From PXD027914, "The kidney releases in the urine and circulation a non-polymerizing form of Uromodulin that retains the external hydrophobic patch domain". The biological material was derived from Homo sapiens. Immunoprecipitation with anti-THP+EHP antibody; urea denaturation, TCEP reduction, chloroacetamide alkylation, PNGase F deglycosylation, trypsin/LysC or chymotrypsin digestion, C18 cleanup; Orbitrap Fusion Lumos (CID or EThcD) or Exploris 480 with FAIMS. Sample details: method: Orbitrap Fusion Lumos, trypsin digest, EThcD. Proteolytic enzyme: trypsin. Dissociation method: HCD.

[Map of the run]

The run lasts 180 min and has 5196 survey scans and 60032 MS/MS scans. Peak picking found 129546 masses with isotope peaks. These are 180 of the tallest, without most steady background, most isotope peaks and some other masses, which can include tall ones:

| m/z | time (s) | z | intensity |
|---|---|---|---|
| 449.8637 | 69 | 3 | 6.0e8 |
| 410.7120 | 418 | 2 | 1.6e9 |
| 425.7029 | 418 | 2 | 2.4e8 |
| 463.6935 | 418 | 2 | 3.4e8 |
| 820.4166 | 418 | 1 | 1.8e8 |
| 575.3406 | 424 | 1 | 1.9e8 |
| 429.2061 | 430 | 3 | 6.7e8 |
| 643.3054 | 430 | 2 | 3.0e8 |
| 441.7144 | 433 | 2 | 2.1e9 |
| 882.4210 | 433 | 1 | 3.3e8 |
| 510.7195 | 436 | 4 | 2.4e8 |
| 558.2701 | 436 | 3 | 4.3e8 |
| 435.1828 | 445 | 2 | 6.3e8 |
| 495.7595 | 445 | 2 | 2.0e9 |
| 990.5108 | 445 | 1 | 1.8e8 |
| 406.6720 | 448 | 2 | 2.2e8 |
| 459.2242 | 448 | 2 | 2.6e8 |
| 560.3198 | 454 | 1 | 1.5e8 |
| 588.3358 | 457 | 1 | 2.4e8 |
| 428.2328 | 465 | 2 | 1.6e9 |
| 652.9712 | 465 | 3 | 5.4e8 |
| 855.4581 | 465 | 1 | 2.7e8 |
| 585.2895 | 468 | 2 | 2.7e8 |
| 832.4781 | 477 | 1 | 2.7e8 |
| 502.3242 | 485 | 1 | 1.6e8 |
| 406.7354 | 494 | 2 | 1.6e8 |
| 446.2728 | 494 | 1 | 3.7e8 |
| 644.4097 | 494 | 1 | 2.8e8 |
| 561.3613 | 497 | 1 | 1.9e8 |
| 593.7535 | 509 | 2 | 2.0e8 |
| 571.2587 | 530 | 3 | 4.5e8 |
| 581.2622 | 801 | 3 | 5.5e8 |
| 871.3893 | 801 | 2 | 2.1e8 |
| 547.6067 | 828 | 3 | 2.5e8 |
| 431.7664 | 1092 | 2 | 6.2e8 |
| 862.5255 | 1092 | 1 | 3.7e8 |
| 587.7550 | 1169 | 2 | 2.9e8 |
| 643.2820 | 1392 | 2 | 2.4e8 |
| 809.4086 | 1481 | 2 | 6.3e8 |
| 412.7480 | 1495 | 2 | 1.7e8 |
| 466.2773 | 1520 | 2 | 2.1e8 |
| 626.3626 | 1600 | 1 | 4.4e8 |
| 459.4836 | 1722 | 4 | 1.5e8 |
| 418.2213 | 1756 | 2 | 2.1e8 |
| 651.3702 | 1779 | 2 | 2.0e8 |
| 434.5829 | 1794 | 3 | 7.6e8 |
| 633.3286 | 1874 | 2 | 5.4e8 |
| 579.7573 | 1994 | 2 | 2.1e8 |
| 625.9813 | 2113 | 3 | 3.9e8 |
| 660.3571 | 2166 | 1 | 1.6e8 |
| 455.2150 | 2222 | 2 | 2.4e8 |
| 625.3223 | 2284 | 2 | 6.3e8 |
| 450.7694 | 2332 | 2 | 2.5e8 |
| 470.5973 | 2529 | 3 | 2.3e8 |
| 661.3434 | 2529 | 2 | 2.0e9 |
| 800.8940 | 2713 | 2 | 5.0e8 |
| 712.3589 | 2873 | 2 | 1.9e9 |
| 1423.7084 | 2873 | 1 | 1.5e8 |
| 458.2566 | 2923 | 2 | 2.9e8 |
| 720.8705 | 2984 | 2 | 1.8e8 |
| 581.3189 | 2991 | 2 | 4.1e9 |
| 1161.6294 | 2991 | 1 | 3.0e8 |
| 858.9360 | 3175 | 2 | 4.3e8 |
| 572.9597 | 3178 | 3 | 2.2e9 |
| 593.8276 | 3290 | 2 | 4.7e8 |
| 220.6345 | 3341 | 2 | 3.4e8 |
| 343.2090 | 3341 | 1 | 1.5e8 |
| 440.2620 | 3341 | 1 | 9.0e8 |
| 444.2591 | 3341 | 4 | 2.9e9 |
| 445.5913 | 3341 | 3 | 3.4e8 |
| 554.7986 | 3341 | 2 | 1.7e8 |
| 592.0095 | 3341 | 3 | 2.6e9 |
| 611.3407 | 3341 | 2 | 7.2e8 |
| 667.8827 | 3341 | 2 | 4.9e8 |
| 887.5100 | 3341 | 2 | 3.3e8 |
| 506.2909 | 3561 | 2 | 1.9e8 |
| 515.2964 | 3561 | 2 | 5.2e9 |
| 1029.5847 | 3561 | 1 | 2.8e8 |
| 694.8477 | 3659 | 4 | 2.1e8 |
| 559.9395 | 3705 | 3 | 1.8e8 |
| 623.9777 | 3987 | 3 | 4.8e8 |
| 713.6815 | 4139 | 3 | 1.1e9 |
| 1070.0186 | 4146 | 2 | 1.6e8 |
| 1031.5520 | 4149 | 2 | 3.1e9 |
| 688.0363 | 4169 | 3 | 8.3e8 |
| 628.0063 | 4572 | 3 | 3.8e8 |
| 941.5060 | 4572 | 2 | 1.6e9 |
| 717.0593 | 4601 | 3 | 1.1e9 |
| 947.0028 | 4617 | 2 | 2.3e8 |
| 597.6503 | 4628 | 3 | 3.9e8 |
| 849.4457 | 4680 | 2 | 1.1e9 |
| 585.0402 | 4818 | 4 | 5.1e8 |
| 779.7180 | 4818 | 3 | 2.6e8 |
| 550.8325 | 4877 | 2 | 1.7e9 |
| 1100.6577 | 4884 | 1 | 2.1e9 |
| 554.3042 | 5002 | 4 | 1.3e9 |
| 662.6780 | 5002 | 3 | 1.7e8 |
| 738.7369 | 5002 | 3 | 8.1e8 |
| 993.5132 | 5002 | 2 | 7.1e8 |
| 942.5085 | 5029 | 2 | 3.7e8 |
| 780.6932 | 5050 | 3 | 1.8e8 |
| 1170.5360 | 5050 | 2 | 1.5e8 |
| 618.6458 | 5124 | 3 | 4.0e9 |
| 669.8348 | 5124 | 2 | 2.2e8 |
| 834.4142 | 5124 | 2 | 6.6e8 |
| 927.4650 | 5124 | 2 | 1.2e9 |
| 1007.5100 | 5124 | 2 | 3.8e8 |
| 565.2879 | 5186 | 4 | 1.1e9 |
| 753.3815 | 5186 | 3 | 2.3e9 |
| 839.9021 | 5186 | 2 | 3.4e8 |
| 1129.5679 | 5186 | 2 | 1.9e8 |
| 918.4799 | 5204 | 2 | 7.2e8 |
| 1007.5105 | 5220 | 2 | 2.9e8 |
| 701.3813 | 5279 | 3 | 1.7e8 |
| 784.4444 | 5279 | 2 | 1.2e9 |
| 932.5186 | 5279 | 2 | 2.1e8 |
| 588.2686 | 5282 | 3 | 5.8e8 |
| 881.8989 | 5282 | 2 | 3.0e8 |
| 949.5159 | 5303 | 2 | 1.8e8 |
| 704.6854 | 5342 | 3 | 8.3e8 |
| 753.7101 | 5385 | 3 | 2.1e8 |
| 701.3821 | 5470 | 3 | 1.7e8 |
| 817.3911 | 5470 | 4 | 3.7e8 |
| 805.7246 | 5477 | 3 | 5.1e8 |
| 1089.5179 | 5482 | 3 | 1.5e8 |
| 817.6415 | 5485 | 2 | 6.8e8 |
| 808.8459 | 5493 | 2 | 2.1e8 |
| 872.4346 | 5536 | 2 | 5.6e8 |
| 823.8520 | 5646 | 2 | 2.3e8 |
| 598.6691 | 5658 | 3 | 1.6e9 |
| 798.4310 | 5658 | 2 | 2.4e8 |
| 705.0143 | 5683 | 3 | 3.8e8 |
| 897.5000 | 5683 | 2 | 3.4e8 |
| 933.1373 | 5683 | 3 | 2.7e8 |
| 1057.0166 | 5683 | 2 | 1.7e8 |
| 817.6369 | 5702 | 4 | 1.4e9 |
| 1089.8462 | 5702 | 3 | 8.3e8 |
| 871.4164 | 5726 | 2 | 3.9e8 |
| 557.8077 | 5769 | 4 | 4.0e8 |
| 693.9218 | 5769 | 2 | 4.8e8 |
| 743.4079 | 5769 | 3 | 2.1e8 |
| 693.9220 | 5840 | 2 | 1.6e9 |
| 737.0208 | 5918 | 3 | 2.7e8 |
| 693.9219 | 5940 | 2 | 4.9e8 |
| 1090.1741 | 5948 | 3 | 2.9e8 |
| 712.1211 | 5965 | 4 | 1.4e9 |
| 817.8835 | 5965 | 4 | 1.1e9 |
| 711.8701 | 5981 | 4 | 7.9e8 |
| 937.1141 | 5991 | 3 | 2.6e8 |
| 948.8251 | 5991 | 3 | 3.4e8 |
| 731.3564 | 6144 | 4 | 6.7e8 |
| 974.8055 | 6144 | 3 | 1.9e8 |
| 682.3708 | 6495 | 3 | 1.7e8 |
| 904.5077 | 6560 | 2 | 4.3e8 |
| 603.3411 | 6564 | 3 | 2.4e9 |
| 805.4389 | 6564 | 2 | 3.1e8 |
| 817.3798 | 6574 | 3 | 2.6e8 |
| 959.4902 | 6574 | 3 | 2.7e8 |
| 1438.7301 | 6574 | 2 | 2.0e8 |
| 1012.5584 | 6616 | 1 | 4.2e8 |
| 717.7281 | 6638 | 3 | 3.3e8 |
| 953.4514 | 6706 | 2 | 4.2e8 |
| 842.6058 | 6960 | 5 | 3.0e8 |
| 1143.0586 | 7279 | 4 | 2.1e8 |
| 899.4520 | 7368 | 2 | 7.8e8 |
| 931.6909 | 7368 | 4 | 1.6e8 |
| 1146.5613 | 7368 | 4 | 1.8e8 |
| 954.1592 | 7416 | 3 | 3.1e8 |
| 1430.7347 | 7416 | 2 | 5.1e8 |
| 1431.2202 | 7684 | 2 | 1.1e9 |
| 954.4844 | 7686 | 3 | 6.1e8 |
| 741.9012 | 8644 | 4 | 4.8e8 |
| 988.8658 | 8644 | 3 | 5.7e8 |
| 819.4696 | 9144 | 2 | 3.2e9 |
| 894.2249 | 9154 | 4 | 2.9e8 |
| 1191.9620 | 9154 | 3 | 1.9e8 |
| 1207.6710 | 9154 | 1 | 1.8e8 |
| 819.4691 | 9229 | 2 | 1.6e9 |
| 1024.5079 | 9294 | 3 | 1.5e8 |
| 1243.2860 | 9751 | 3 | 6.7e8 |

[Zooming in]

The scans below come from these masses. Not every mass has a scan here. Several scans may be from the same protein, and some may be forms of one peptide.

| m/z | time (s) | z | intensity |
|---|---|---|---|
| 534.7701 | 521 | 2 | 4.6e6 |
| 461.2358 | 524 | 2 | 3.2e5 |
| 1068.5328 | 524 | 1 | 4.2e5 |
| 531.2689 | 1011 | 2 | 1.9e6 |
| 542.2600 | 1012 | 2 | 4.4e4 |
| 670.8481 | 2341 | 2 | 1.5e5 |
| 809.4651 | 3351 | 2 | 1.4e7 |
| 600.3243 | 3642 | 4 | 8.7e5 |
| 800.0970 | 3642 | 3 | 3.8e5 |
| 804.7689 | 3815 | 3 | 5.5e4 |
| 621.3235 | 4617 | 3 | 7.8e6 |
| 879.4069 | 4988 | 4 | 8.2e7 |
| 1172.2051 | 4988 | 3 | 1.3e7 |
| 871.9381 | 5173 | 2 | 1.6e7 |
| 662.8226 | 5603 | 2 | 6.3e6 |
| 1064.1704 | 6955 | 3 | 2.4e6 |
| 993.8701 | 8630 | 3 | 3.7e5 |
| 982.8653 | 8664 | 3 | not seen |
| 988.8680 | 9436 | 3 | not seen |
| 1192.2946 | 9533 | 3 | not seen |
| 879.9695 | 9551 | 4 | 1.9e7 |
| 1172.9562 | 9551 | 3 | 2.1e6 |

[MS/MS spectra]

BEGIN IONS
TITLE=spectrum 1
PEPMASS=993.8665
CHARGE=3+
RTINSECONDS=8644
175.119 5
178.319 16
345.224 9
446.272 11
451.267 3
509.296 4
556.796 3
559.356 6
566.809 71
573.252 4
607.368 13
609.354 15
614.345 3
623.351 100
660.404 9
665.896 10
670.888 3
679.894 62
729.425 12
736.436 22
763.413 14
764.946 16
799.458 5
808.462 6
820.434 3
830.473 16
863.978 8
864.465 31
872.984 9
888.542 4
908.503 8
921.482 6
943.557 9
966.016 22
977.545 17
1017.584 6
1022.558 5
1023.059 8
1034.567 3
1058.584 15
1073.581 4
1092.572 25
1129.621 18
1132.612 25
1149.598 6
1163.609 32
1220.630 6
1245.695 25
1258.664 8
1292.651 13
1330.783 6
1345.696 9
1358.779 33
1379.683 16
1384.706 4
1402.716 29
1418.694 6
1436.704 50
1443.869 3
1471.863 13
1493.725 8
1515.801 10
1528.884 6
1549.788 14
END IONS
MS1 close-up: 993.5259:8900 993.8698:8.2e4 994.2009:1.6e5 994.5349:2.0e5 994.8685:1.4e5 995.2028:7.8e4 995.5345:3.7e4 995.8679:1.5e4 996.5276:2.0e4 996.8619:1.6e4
Peptide call: none found

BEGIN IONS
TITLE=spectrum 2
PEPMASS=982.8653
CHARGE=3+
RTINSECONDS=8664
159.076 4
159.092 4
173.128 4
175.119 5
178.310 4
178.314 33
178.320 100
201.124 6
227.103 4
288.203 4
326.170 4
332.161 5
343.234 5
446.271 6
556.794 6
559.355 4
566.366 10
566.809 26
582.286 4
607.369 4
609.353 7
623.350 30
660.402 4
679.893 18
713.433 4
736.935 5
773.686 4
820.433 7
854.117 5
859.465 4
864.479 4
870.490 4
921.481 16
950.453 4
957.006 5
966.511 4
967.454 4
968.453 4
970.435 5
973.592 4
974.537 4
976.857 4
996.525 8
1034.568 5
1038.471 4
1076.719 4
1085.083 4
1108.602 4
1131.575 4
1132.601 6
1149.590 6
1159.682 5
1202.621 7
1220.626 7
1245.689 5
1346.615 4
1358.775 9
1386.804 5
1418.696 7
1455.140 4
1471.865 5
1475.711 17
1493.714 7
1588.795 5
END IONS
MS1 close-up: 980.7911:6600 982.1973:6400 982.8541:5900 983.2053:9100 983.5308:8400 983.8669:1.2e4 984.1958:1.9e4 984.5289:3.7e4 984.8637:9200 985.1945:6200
Peptide call: LSLHRPALEDLLLGSEAN[-17.0265]LTC[+57.0215]TLTGLR
Confidence in the match: 75%
Also possible: none
Identified fragments: 159.08 -> internal TG | 173.13 -> a2 | 175.12 -> y1 | 201.12 -> b2 | 288.20 -> y2 | 446.27 -> y4 | 559.36 -> y5 | 566.81 -> b10^2 | 607.37 -> b5 | 623.35 -> b11^2 | 660.40 -> y6 | 679.89 -> b12^2 | 820.43 -> y7 | 864.48 -> b16-NH3^2 | 921.48 -> y8 | 957.01 -> b18^2 | 976.86 -> precursor-H2O^3 | 1034.57 -> y9 | 1131.58 -> y10 | 1132.60 -> b10 | 1202.62 -> y11 | 1245.69 -> b11 | 1358.78 -> b12 | 1418.70 -> y13 | 1471.87 -> b13 | 1475.71 -> y14 | 1588.80 -> y15

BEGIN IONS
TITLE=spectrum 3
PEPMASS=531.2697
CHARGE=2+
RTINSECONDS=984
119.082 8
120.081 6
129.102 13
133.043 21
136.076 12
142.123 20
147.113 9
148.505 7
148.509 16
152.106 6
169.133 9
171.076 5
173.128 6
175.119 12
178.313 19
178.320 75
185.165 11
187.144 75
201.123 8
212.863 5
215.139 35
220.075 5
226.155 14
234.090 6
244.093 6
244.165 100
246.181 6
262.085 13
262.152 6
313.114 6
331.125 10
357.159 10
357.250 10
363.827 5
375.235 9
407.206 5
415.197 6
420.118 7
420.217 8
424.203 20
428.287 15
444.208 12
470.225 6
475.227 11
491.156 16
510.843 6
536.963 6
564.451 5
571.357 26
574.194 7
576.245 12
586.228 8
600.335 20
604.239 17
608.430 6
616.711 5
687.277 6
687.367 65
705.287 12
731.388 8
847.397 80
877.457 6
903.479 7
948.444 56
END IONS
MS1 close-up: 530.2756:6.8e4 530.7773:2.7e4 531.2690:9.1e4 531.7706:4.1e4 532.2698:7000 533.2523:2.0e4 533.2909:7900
Peptide call: ITC[+57.0215]SGDALPK
Confidence in the match: 99%
Also possible: none
Identified fragments: 129.10 -> y1-H2O | 133.04 -> C(cam) immonium | 147.11 -> y1 | 187.14 -> a2 | 215.14 -> b2 | 226.16 -> y2-H2O | 234.09 -> internal TC[+57.0215]-CO | 244.09 -> internal GDA | 244.17 -> y2 | 262.09 -> internal TC[+57.0215] | 331.13 -> internal SGDA | 357.16 -> b3-H2O | 357.25 -> y3 | 415.20 -> y8-H2O^2 | 420.12 -> internal C[+57.0215]SGD | 424.20 -> y8^2 | 428.29 -> y4 | 600.34 -> y6 | 687.28 -> b7-H2O | 687.37 -> y7 | 705.29 -> b7 | 847.40 -> y8 | 948.44 -> y9

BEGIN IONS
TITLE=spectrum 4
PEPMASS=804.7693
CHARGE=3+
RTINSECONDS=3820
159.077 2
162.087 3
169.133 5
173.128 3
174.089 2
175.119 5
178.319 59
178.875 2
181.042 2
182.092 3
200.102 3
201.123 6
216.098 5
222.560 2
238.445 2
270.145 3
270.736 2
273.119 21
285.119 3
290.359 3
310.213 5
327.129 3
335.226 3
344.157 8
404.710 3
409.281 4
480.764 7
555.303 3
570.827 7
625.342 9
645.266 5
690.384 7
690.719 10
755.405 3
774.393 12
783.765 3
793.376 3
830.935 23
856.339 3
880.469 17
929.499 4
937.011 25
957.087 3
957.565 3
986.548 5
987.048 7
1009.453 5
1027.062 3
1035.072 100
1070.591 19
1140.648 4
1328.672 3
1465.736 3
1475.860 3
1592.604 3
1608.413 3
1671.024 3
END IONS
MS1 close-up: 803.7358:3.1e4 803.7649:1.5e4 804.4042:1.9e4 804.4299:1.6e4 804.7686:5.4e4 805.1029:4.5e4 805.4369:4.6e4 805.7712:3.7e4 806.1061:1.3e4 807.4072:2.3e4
Peptide call: SGQAPVLVIYEDSKR[+14.0157]PSGIPER
Confidence in the match: 20%
Also possible: SGQAPVLVIYEDSK[+14.0157]RPSGIPER [20%]
Positional isomers that this scan does not fully resolve.
Identified fragments, taking the likeliest candidate: 175.12 -> y1 | 200.10 -> internal QA | 273.12 -> b3 | 310.21 -> internal PVL | 327.13 -> b4-NH3 | 344.16 -> b4 | 409.28 -> internal PVLV | 570.83 -> y10^2 | 755.41 -> y7 | 774.39 -> y13^2 | 830.94 -> y14^2 | 880.47 -> y15^2 | 937.01 -> y16^2 | 986.55 -> y17^2 | 987.05 -> y17^2 iso1 | 1035.07 -> y18^2 | 1070.59 -> y19^2 | 1140.65 -> y10

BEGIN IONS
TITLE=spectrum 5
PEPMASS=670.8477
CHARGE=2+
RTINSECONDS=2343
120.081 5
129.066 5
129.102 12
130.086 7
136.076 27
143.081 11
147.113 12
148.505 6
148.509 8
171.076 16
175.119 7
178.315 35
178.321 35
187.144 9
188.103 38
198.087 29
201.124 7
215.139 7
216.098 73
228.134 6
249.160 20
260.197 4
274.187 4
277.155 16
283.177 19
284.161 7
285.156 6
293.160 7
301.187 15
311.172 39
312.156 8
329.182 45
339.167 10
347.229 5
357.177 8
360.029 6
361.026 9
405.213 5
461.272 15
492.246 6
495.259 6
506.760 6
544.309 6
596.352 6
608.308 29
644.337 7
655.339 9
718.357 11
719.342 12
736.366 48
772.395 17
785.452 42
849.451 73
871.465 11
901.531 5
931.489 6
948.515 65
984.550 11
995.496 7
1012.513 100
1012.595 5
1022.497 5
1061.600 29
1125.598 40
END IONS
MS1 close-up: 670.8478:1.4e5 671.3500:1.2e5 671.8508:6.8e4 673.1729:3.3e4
Peptide call: NTLYLQM[+15.9949]NSLK
Confidence in the match: 99%
Also possible: none
Identified fragments: 129.10 -> y1-H2O | 130.09 -> y1-NH3 | 136.08 -> Y immonium | 147.11 -> y1 | 187.14 -> internal TL-CO | 188.10 -> a2 | 198.09 -> b2-H2O | 201.12 -> internal SL | 215.14 -> internal TL | 216.10 -> b2 | 249.16 -> internal LY-CO | 260.20 -> y2 | 277.16 -> internal LY | 301.19 -> a3 | 311.17 -> b3-H2O | 312.16 -> b3-NH3 | 329.18 -> b3 | 347.23 -> y3 | 405.21 -> internal YLQ | 461.27 -> y4 | 492.25 -> b4 | 506.76 -> y8^2 | 544.31 -> y5-CH4SO | 608.31 -> y5 | 718.36 -> y6-H2O | 719.34 -> y6-NH3 | 736.37 -> y6 | 785.45 -> y7-CH4SO | 849.45 -> y7 | 948.52 -> y8-CH4SO | 995.50 -> y8-NH3 | 1012.51 -> y8 | 1061.60 -> y9-CH4SO | 1125.60 -> y9

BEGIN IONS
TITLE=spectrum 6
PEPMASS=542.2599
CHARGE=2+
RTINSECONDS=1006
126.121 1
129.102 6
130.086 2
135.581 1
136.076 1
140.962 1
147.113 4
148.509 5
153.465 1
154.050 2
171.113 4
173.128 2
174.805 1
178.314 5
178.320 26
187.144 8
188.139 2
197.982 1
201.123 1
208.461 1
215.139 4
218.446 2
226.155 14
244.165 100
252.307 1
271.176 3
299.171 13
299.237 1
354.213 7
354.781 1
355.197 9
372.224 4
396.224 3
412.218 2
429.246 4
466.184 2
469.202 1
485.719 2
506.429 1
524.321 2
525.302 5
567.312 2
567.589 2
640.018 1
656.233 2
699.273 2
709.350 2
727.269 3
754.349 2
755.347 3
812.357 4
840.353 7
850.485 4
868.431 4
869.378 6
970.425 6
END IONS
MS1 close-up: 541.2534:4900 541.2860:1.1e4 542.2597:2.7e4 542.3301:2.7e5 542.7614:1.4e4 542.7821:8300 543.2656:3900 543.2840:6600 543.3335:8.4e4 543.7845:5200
Relative to scan 3, the neutral mass is about 21.98 Da heavier. The peaks in common include that scan's b2, y1 and y2. Shifted by that mass: that scan's b7 to 727.27, y7 to 709.35, y8 to 869.38, y9 to 970.43.
Peptide call: ITC[+57.0215]SGDALPK, carrying a sodium ion in place of a proton (+21.982 Da) at an undetermined site
Confidence in the match: 90%
Also possible: none
Identified fragments: 129.10 -> y1-H2O | 130.09 -> y1-NH3 | 147.11 -> y1 | 187.14 -> a2 | 215.14 -> b2 | 226.16 -> y2-H2O | 244.17 -> y2 | 485.72 -> y9^2 | 656.23 -> b6 | 699.27 -> a7 | 709.35 -> y7 | 727.27 -> b7 | 812.36 -> a8 | 840.35 -> b8 | 869.38 -> y8 | 970.43 -> y9

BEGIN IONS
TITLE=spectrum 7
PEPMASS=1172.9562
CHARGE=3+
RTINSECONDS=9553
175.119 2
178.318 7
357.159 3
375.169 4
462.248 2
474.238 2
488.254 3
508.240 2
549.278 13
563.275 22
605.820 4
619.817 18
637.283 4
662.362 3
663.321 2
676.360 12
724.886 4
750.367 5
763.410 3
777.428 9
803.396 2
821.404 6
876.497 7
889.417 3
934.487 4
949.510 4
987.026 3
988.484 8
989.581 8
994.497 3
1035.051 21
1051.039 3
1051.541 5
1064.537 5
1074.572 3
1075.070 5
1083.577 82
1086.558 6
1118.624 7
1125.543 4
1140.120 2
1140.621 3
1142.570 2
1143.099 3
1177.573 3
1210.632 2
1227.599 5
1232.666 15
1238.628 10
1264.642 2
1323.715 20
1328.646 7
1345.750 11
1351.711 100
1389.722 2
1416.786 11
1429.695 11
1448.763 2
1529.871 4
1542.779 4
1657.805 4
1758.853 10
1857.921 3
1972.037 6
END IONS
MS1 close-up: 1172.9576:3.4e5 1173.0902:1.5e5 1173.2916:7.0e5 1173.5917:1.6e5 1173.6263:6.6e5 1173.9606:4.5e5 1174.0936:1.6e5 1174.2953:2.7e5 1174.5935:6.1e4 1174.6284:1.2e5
Peptide call: SGNTFRPEVHLLPPPSEELALNELVTLTCLAR
Confidence in the match: 99%
Also possible: none
Identified fragments: 175.12 -> y1 | 462.25 -> y4 | 508.24 -> internal PPPSE | 563.28 -> b10^2 | 619.82 -> b11^2 | 637.28 -> internal PPPSEE | 663.32 -> b6 | 676.36 -> b12^2 | 724.89 -> b13^2 | 777.43 -> y7 | 876.50 -> y8 | 889.42 -> b8 | 988.48 -> b9 | 989.58 -> y9 | 994.50 -> b18^2 | 1035.05 -> y19^2 | 1051.04 -> b19^2 | 1051.54 -> b19^2 iso1 | 1074.57 -> y20-H2O^2 | 1075.07 -> y20-NH3^2 | 1083.58 -> y20^2 | 1086.56 -> b20^2 | 1118.62 -> y10 | 1125.54 -> b10 | 1140.12 -> y21^2 | 1140.62 -> y21^2 iso1 | 1143.10 -> b21^2 | 1210.63 -> a11 | 1232.67 -> y11 | 1238.63 -> b11 | 1264.64 -> b23^2 | 1323.72 -> a12 | 1345.75 -> y12 | 1351.71 -> b12 | 1416.79 -> y13 | 1448.76 -> b13 | 1529.87 -> y14 | 1972.04 -> y18

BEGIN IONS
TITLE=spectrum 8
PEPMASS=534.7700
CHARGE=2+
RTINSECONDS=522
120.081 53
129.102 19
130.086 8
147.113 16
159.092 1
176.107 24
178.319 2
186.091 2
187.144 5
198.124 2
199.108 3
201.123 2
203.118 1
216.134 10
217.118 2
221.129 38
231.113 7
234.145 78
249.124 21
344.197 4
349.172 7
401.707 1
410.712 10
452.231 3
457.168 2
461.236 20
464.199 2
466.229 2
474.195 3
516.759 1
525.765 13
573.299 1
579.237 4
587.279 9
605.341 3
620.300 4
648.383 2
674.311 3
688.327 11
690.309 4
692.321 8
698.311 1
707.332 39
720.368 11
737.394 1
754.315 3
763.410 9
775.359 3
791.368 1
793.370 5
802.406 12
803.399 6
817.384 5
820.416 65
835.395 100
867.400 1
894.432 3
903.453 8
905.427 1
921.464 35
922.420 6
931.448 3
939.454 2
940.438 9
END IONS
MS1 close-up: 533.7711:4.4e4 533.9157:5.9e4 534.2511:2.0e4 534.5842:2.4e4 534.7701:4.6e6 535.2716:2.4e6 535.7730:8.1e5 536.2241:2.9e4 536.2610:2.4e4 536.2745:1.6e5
Peptide call: FTISRDDSK
Confidence in the match: 90%
Also possible: FTLSRDDSK [10%]
Leucine and isoleucine cannot be told apart here.
Identified fragments, taking the likeliest candidate: 120.08 -> F immonium | 129.10 -> y1-H2O | 130.09 -> y1-NH3 | 147.11 -> y1 | 201.12 -> internal IS | 216.13 -> y2-H2O | 217.12 -> y2-NH3 | 221.13 -> a2 | 231.11 -> b2-H2O | 234.15 -> y2 | 249.12 -> b2 | 344.20 -> b3-H2O | 349.17 -> y3 | 401.71 -> y7-H2O^2 | 410.71 -> y7^2 | 452.23 -> y8-H2O^2 | 461.24 -> y8^2 | 464.20 -> y4 | 474.20 -> internal SRDD | 525.77 -> precursor-H2O^2 | 605.34 -> b5 | 620.30 -> y5 | 690.31 -> y6-NH3 | 707.33 -> y6 | 720.37 -> b6 | 802.41 -> y7-H2O | 817.38 -> b7-H2O | 820.42 -> y7 | 835.40 -> b7 | 894.43 -> a8 | 903.45 -> y8-H2O | 921.46 -> y8 | 922.42 -> b8

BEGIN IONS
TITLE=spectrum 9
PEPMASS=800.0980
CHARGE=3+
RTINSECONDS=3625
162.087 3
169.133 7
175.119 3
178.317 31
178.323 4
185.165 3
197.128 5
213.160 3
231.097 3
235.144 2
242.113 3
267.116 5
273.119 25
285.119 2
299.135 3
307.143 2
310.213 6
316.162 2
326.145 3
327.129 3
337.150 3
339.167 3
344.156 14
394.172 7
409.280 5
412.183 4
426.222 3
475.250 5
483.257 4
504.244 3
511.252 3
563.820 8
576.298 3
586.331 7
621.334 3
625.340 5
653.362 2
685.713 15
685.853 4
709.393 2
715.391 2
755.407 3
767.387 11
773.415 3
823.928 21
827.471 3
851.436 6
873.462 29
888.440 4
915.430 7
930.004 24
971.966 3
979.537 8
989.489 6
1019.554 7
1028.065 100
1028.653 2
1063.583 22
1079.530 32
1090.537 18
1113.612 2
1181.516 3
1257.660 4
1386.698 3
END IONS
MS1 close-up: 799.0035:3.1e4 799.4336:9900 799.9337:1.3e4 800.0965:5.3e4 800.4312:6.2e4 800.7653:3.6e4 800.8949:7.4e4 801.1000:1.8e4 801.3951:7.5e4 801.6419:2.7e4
Peptide call: SGQAPVLVIYEDSKRPSGIPER
Confidence in the match: 99%
Also possible: none
Identified fragments: 169.13 -> internal PV-CO | 175.12 -> y1 | 185.17 -> internal VL-CO | 197.13 -> internal PV | 213.16 -> internal VL | 242.11 -> internal PSG | 273.12 -> b3 | 310.21 -> internal PVL | 316.16 -> a4 | 326.15 -> b4-H2O | 327.13 -> b4-NH3 | 344.16 -> b4 | 409.28 -> internal PVLV | 563.82 -> y10^2 | 621.33 -> y11^2 | 653.36 -> b7 | 685.85 -> y12^2 | 709.39 -> y19^3 | 755.41 -> y7 | 767.39 -> y13^2 | 823.93 -> y14^2 | 873.46 -> y15^2 | 930.00 -> y16^2 | 979.54 -> y17^2 | 1019.55 -> y18-NH3^2 | 1028.07 -> y18^2 | 1063.58 -> y19^2

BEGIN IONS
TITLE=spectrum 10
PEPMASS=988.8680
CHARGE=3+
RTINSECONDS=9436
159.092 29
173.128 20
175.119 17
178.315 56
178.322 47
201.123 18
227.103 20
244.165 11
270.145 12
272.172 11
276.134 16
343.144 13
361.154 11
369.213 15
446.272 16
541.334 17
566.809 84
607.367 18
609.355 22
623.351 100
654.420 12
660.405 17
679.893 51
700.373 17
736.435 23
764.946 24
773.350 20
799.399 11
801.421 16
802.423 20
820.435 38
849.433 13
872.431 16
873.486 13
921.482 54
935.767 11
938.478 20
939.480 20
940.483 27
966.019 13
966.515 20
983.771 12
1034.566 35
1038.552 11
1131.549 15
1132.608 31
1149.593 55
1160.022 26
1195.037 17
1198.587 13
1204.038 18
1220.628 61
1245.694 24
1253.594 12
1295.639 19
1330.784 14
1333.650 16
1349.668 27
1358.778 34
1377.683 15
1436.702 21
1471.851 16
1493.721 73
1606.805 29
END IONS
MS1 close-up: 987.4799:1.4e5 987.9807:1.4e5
Peptide call: LSLHRPALEDLLLGSEAN[+0.9840]LTC[+57.0215]TLTGLR
Confidence in the match: 99%
Also possible: none
Identified fragments: 173.13 -> a2 | 175.12 -> y1 | 201.12 -> b2 | 446.27 -> y4 | 566.81 -> b10^2 | 607.37 -> b5 | 623.35 -> b11^2 | 660.41 -> y6 | 679.89 -> b12^2 | 736.44 -> b13^2 | 764.95 -> b14^2 | 802.42 -> y7-H2O | 820.44 -> y7 | 921.48 -> y8 | 966.02 -> b18^2 | 966.52 -> b18^2 iso1 | 1034.57 -> y9 | 1132.61 -> b10 | 1149.59 -> y10 | 1220.63 -> y11 | 1245.69 -> b11 | 1330.78 -> a12 | 1349.67 -> y12 | 1358.78 -> b12 | 1436.70 -> y13 | 1471.85 -> b13 | 1493.72 -> y14 | 1606.81 -> y15

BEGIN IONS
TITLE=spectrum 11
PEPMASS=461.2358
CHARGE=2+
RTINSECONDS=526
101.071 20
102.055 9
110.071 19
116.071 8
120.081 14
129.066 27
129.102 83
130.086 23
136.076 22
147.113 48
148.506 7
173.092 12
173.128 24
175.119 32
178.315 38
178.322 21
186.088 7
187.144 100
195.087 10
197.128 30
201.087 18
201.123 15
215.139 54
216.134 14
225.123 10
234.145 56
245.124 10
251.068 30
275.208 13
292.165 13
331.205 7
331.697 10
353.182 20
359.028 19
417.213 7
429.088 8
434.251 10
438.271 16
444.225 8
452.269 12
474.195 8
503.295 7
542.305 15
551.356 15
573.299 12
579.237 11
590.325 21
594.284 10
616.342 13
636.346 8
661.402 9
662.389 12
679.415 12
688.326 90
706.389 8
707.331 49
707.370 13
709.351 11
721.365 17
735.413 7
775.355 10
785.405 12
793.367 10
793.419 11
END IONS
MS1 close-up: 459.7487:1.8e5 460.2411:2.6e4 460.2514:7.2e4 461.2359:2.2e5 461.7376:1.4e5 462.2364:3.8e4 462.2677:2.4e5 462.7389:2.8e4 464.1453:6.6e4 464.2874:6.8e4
Relative to scan 8, this peptide measures about 147.07 Da lighter. The peaks in common include that scan's y1, y2 and y6. Moved by the same mass: that scan's b6 to 573.30 (b5 here), b7 to 688.33 (b6 here), b8 to 775.36 (b7 here).
Peptide call: TISRDDSK
Confidence in the match: 65%
Also possible: TLSRDDSK [25%]
Leucine and isoleucine cannot be told apart here.
Identified fragments, taking the likeliest candidate: 129.10 -> y1-H2O | 130.09 -> y1-NH3 | 147.11 -> y1 | 187.14 -> a2 | 197.13 -> b2-H2O | 215.14 -> b2 | 216.13 -> y2-H2O | 234.15 -> y2 | 474.20 -> internal SRDD | 573.30 -> b5 | 688.33 -> b6 | 707.33 -> y6 | 775.36 -> b7

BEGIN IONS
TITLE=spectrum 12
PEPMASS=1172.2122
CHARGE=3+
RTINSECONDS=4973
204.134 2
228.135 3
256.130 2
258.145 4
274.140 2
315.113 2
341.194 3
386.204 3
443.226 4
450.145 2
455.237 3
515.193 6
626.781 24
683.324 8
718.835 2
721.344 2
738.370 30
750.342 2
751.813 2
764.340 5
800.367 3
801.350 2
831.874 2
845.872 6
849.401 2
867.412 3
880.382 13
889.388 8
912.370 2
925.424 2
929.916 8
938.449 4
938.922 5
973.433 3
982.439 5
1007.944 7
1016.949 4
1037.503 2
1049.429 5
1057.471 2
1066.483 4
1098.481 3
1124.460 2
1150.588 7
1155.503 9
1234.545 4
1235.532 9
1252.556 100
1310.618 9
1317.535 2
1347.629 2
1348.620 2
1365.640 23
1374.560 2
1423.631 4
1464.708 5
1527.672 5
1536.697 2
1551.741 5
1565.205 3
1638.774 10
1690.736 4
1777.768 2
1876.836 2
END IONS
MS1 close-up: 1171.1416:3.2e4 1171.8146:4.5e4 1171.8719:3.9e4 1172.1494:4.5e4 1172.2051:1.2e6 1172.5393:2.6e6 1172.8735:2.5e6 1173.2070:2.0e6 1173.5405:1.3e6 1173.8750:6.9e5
Peptide call: SAVQGPPERDLC[+57.0215]GC[+57.0215]YSVSSVLPGC[+57.0215]AEPWNHGK
Confidence in the match: 90%
Also possible: none
Identified fragments: 204.13 -> y2 | 228.14 -> internal VQ | 256.13 -> internal SVS-H2O | 258.15 -> b3 | 274.14 -> internal SVS | 315.11 -> internal PGC[+57.0215] | 341.19 -> y3 | 386.20 -> b4 | 443.23 -> b5 | 455.24 -> y4 | 515.19 -> internal PGC[+57.0215]AE | 626.78 -> y11^2 | 683.32 -> y12^2 | 721.34 -> y6-NH3 | 738.37 -> y6 | 764.34 -> b14^2 | 845.87 -> b15^2 | 849.40 -> y7-H2O | 867.41 -> y7 | 880.38 -> b16-H2O^2 | 889.39 -> b16^2 | 929.92 -> b17-H2O^2 | 938.45 -> y8 | 938.92 -> b17^2 | 973.43 -> b18-H2O^2 | 982.44 -> b18^2 | 1016.95 -> b19-H2O^2 | 1037.50 -> b10 | 1066.48 -> b20-H2O^2 | 1098.48 -> y9 | 1150.59 -> b11 | 1155.50 -> y10 | 1234.55 -> y11-H2O | 1235.53 -> y11-NH3 | 1252.56 -> y11 | 1310.62 -> b12 | 1347.63 -> y12-H2O | 1348.62 -> y12-NH3 | 1365.64 -> y12 | 1464.71 -> y13 | 1527.67 -> b14 | 1536.70 -> y27^2 | 1551.74 -> y14 | 1565.21 -> y28^2 | 1638.77 -> y15 | 1690.74 -> b15 | 1777.77 -> b16 | 1876.84 -> b17

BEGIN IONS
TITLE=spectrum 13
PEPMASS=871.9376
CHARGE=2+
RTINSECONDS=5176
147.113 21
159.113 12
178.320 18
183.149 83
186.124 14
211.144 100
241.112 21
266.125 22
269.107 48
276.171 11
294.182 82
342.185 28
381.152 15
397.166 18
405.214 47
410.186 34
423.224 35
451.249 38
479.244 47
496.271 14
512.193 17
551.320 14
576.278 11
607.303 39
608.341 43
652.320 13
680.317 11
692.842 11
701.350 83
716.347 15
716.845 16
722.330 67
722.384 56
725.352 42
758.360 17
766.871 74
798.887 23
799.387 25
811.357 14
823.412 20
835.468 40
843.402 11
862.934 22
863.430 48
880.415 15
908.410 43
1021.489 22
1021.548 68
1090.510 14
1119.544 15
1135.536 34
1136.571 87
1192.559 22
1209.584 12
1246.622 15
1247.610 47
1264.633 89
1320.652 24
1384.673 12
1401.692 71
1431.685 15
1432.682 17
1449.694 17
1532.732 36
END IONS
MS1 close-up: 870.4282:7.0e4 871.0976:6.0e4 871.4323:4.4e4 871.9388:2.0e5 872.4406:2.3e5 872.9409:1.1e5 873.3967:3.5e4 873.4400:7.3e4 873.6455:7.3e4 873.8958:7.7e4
Peptide call: PIMHQDWLNGKEFK
Confidence in the match: 99%
Also possible: none
Identified fragments: 147.11 -> y1 | 183.15 -> a2 | 186.12 -> internal GK | 211.14 -> b2 | 241.11 -> internal MH-CO | 266.13 -> internal HQ | 269.11 -> internal MH | 276.17 -> y2-H2O | 294.18 -> y2 | 342.19 -> b3 | 381.15 -> internal HQD | 397.17 -> internal MHQ | 405.21 -> y3-H2O | 423.22 -> y3 | 451.25 -> a4 | 479.24 -> b4 | 512.19 -> internal MHQD | 551.32 -> y4 | 607.30 -> b5 | 608.34 -> y5 | 652.32 -> b11-NH3^2 | 692.84 -> y11-NH3^2 | 701.35 -> y11^2 | 716.35 -> b12-H2O^2 | 716.85 -> b12-NH3^2 | 722.33 -> b6 | 722.38 -> y6 | 725.35 -> b12^2 | 758.36 -> y12-NH3^2 | 766.87 -> y12^2 | 798.89 -> b13^2 | 799.39 -> b13^2 iso1 | 823.41 -> y13^2 | 835.47 -> y7 | 862.93 -> precursor-H2O^2 | 863.43 -> precursor-NH3^2 | 880.42 -> a7 | 908.41 -> b7 | 1021.49 -> b8 | 1021.55 -> y8 | 1119.54 -> y9-NH3 | 1135.54 -> b9 | 1136.57 -> y9 | 1192.56 -> b10 | 1246.62 -> y10-H2O | 1247.61 -> y10-NH3 | 1264.63 -> y10 | 1320.65 -> b11 | 1384.67 -> y11-NH3 | 1401.69 -> y11 | 1431.69 -> b12-H2O | 1432.68 -> b12-NH3 | 1449.69 -> b12 | 1532.73 -> y12

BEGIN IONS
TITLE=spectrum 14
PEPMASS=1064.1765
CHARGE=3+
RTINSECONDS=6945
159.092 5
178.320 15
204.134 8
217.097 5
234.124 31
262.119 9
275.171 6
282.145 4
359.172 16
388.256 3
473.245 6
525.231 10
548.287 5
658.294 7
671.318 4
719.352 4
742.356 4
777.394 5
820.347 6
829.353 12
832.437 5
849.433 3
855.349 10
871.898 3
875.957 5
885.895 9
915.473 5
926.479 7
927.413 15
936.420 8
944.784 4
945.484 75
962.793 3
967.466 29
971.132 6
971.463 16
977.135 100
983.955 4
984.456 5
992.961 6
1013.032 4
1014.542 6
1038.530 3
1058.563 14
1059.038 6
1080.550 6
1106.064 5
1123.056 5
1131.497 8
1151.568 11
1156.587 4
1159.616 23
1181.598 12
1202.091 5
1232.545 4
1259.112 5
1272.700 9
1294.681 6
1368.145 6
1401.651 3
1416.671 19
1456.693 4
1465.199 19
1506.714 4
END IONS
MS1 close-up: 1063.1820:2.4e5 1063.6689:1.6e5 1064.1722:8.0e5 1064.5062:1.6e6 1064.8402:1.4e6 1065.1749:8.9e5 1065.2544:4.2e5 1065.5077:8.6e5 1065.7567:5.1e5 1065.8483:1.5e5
Peptide call: NFPPSQDASGDLYTTSSQLTLPATQC[+57.0215]LAGK plus a sodium ion in place of a proton (+21.982 Da), site not determined
Confidence in the match: 40%
Also possible: none
Identified fragments: 204.13 -> y2 | 234.12 -> a2 | 262.12 -> b2 | 275.17 -> y3 | 282.15 -> internal PPS | 359.17 -> b3 | 388.26 -> y4 | 473.25 -> y9^2 | 548.29 -> y5 | 671.32 -> b6 | 777.39 -> y7 | 944.78 -> y27^3 | 945.48 -> y9 | 977.14 -> y28^3 | 1058.56 -> y10 | 1156.59 -> y22^2 | 1159.62 -> y11 | 1272.70 -> y12 | 1368.15 -> y26^2 | 1416.67 -> y27^2 | 1456.69 -> y28-NH3^2 | 1465.20 -> y28^2

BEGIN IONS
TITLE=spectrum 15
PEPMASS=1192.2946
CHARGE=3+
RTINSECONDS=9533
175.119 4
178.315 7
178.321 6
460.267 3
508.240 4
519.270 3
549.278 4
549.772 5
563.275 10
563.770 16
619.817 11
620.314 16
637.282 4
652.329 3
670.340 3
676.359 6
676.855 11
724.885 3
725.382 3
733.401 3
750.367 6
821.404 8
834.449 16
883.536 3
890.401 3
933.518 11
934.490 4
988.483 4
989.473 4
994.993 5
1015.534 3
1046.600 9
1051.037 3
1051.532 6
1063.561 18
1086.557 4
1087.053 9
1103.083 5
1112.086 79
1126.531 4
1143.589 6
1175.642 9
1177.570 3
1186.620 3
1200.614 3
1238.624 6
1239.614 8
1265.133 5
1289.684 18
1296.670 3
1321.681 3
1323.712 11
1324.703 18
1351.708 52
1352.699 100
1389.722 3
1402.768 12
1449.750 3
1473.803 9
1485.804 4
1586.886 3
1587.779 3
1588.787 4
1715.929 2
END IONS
Peptide call: SGN[+0.9840]TFRPEVHLLPPPSEELALNELVTLTC[+57.0215]LAR
Confidence in the match: 90%
Also possible: none
Identified fragments: 175.12 -> y1 | 508.24 -> internal PPPSE | 519.27 -> y4 | 563.77 -> b10^2 | 620.31 -> y5 | 637.28 -> internal PPPSEE | 676.86 -> b12^2 | 725.38 -> b13^2 | 733.40 -> y6 | 834.45 -> y7 | 890.40 -> b8 | 933.52 -> y8 | 989.47 -> b9 | 994.99 -> b18^2 | 1046.60 -> y9 | 1051.53 -> b19^2 | 1063.56 -> y19^2 | 1087.05 -> b20^2 | 1103.08 -> y20-H2O^2 | 1112.09 -> y20^2 | 1126.53 -> b10 | 1143.59 -> b21^2 | 1175.64 -> y10 | 1186.62 -> precursor-NH3^3 | 1200.61 -> b22^2 | 1239.61 -> b11 | 1265.13 -> b23^2 | 1289.68 -> y11 | 1321.68 -> b24^2 | 1324.70 -> a12 | 1352.70 -> b12 | 1402.77 -> y12 | 1449.75 -> b13 | 1473.80 -> y13 | 1586.89 -> y14 | 1715.93 -> y15

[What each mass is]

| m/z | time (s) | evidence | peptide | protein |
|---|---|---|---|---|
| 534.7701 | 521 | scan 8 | FTISRDDSK | IGHV3-15 (or a close relative) |
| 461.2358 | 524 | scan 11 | TISRDDSK (I or L uncertain) | IGHV3-15 (or a close relative) |
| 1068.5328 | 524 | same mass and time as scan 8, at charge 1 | FTISRDDSK | IGHV3-15 (or a close relative) |
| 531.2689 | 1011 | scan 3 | ITC[+57.0215]SGDALPK | IGLV3-10 (or a close relative) |
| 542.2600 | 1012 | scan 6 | ITC[+57.0215]SGDALPK with a sodium ion in place of a proton (+21.982 Da); the site is not settled | IGLV3-10 (or a close relative) |
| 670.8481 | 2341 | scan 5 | NTLYLQM[+15.9949]NSLK | IGHV3-15 |
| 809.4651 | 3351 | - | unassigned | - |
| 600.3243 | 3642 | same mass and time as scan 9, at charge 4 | SGQAPVLVIYEDSKRPSGIPER | IGLV3-10 |
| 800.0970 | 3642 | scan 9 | SGQAPVLVIYEDSKRPSGIPER | IGLV3-10 |
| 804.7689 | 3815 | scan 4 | SGQAPVLVIYEDSKR[+14.0157]PSGIPER (only a guess) | IGLV3-10, if the peptide is right |
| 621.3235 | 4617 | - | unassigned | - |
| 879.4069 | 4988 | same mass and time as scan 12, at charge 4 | SAVQGPPERDLC[+57.0215]GC[+57.0215]YSVSSVLPGC[+57.0215]AEPWNHGK | IGHA1 |
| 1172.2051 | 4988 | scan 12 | SAVQGPPERDLC[+57.0215]GC[+57.0215]YSVSSVLPGC[+57.0215]AEPWNHGK | IGHA1 |
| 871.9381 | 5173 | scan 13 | PIMHQDWLNGKEFK | - |
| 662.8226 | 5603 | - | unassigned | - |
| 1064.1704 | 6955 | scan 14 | NFPPSQDASGDLYTTSSQLTLPATQC[+57.0215]LAGK, carrying a sodium ion in place of a proton (+21.982 Da) at an undetermined site (only a guess) | IGHA1, if the peptide is right |
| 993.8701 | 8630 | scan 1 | unassigned | - |
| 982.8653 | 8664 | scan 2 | LSLHRPALEDLLLGSEAN[-17.0265]LTC[+57.0215]TLTGLR (uncertain) | IGHA1 (or a close relative), if the peptide is right |
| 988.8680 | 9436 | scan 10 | LSLHRPALEDLLLGSEAN[+0.9840]LTC[+57.0215]TLTGLR | IGHA1 (or a close relative) |
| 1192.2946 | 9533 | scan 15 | SGN[+0.9840]TFRPEVHLLPPPSEELALNELVTLTC[+57.0215]LAR | IGHA1 (or a close relative) |
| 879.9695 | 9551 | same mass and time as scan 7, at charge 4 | SGNTFRPEVHLLPPPSEELALNELVTLTCLAR | IGHA1 (or a close relative) |
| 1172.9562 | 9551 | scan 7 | SGNTFRPEVHLLPPPSEELALNELVTLTCLAR | IGHA1 (or a close relative) |

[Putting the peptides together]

- Scans 3, 6 and 9: 2 peptides of Immunoglobulin lambda variable 3-10 (IGLV3-10, A0A075B6K4). These scans cover residues 39-48 and 58-79 of its 115 residues. 1 of the peptides could also come from a close relative. Scan 4 may belong here too.
- Scans 5, 8 and 11: 3 peptides of Immunoglobulin heavy variable 3-15 (IGHV3-15, A0A0B4J1V0). These scans cover residues 89-108 of its 119 residues. 2 of the peptides could also come from a close relative.
- Scans 7, 10, 12 and 15: 3 peptides of Immunoglobulin heavy constant alpha 1 (IGHA1, P01876). These scans cover residues 127-153, 169-200 and 222-253 of its 398 residues. 2 of the peptides could also come from a close relative. Scans 2 and 14 may belong here too.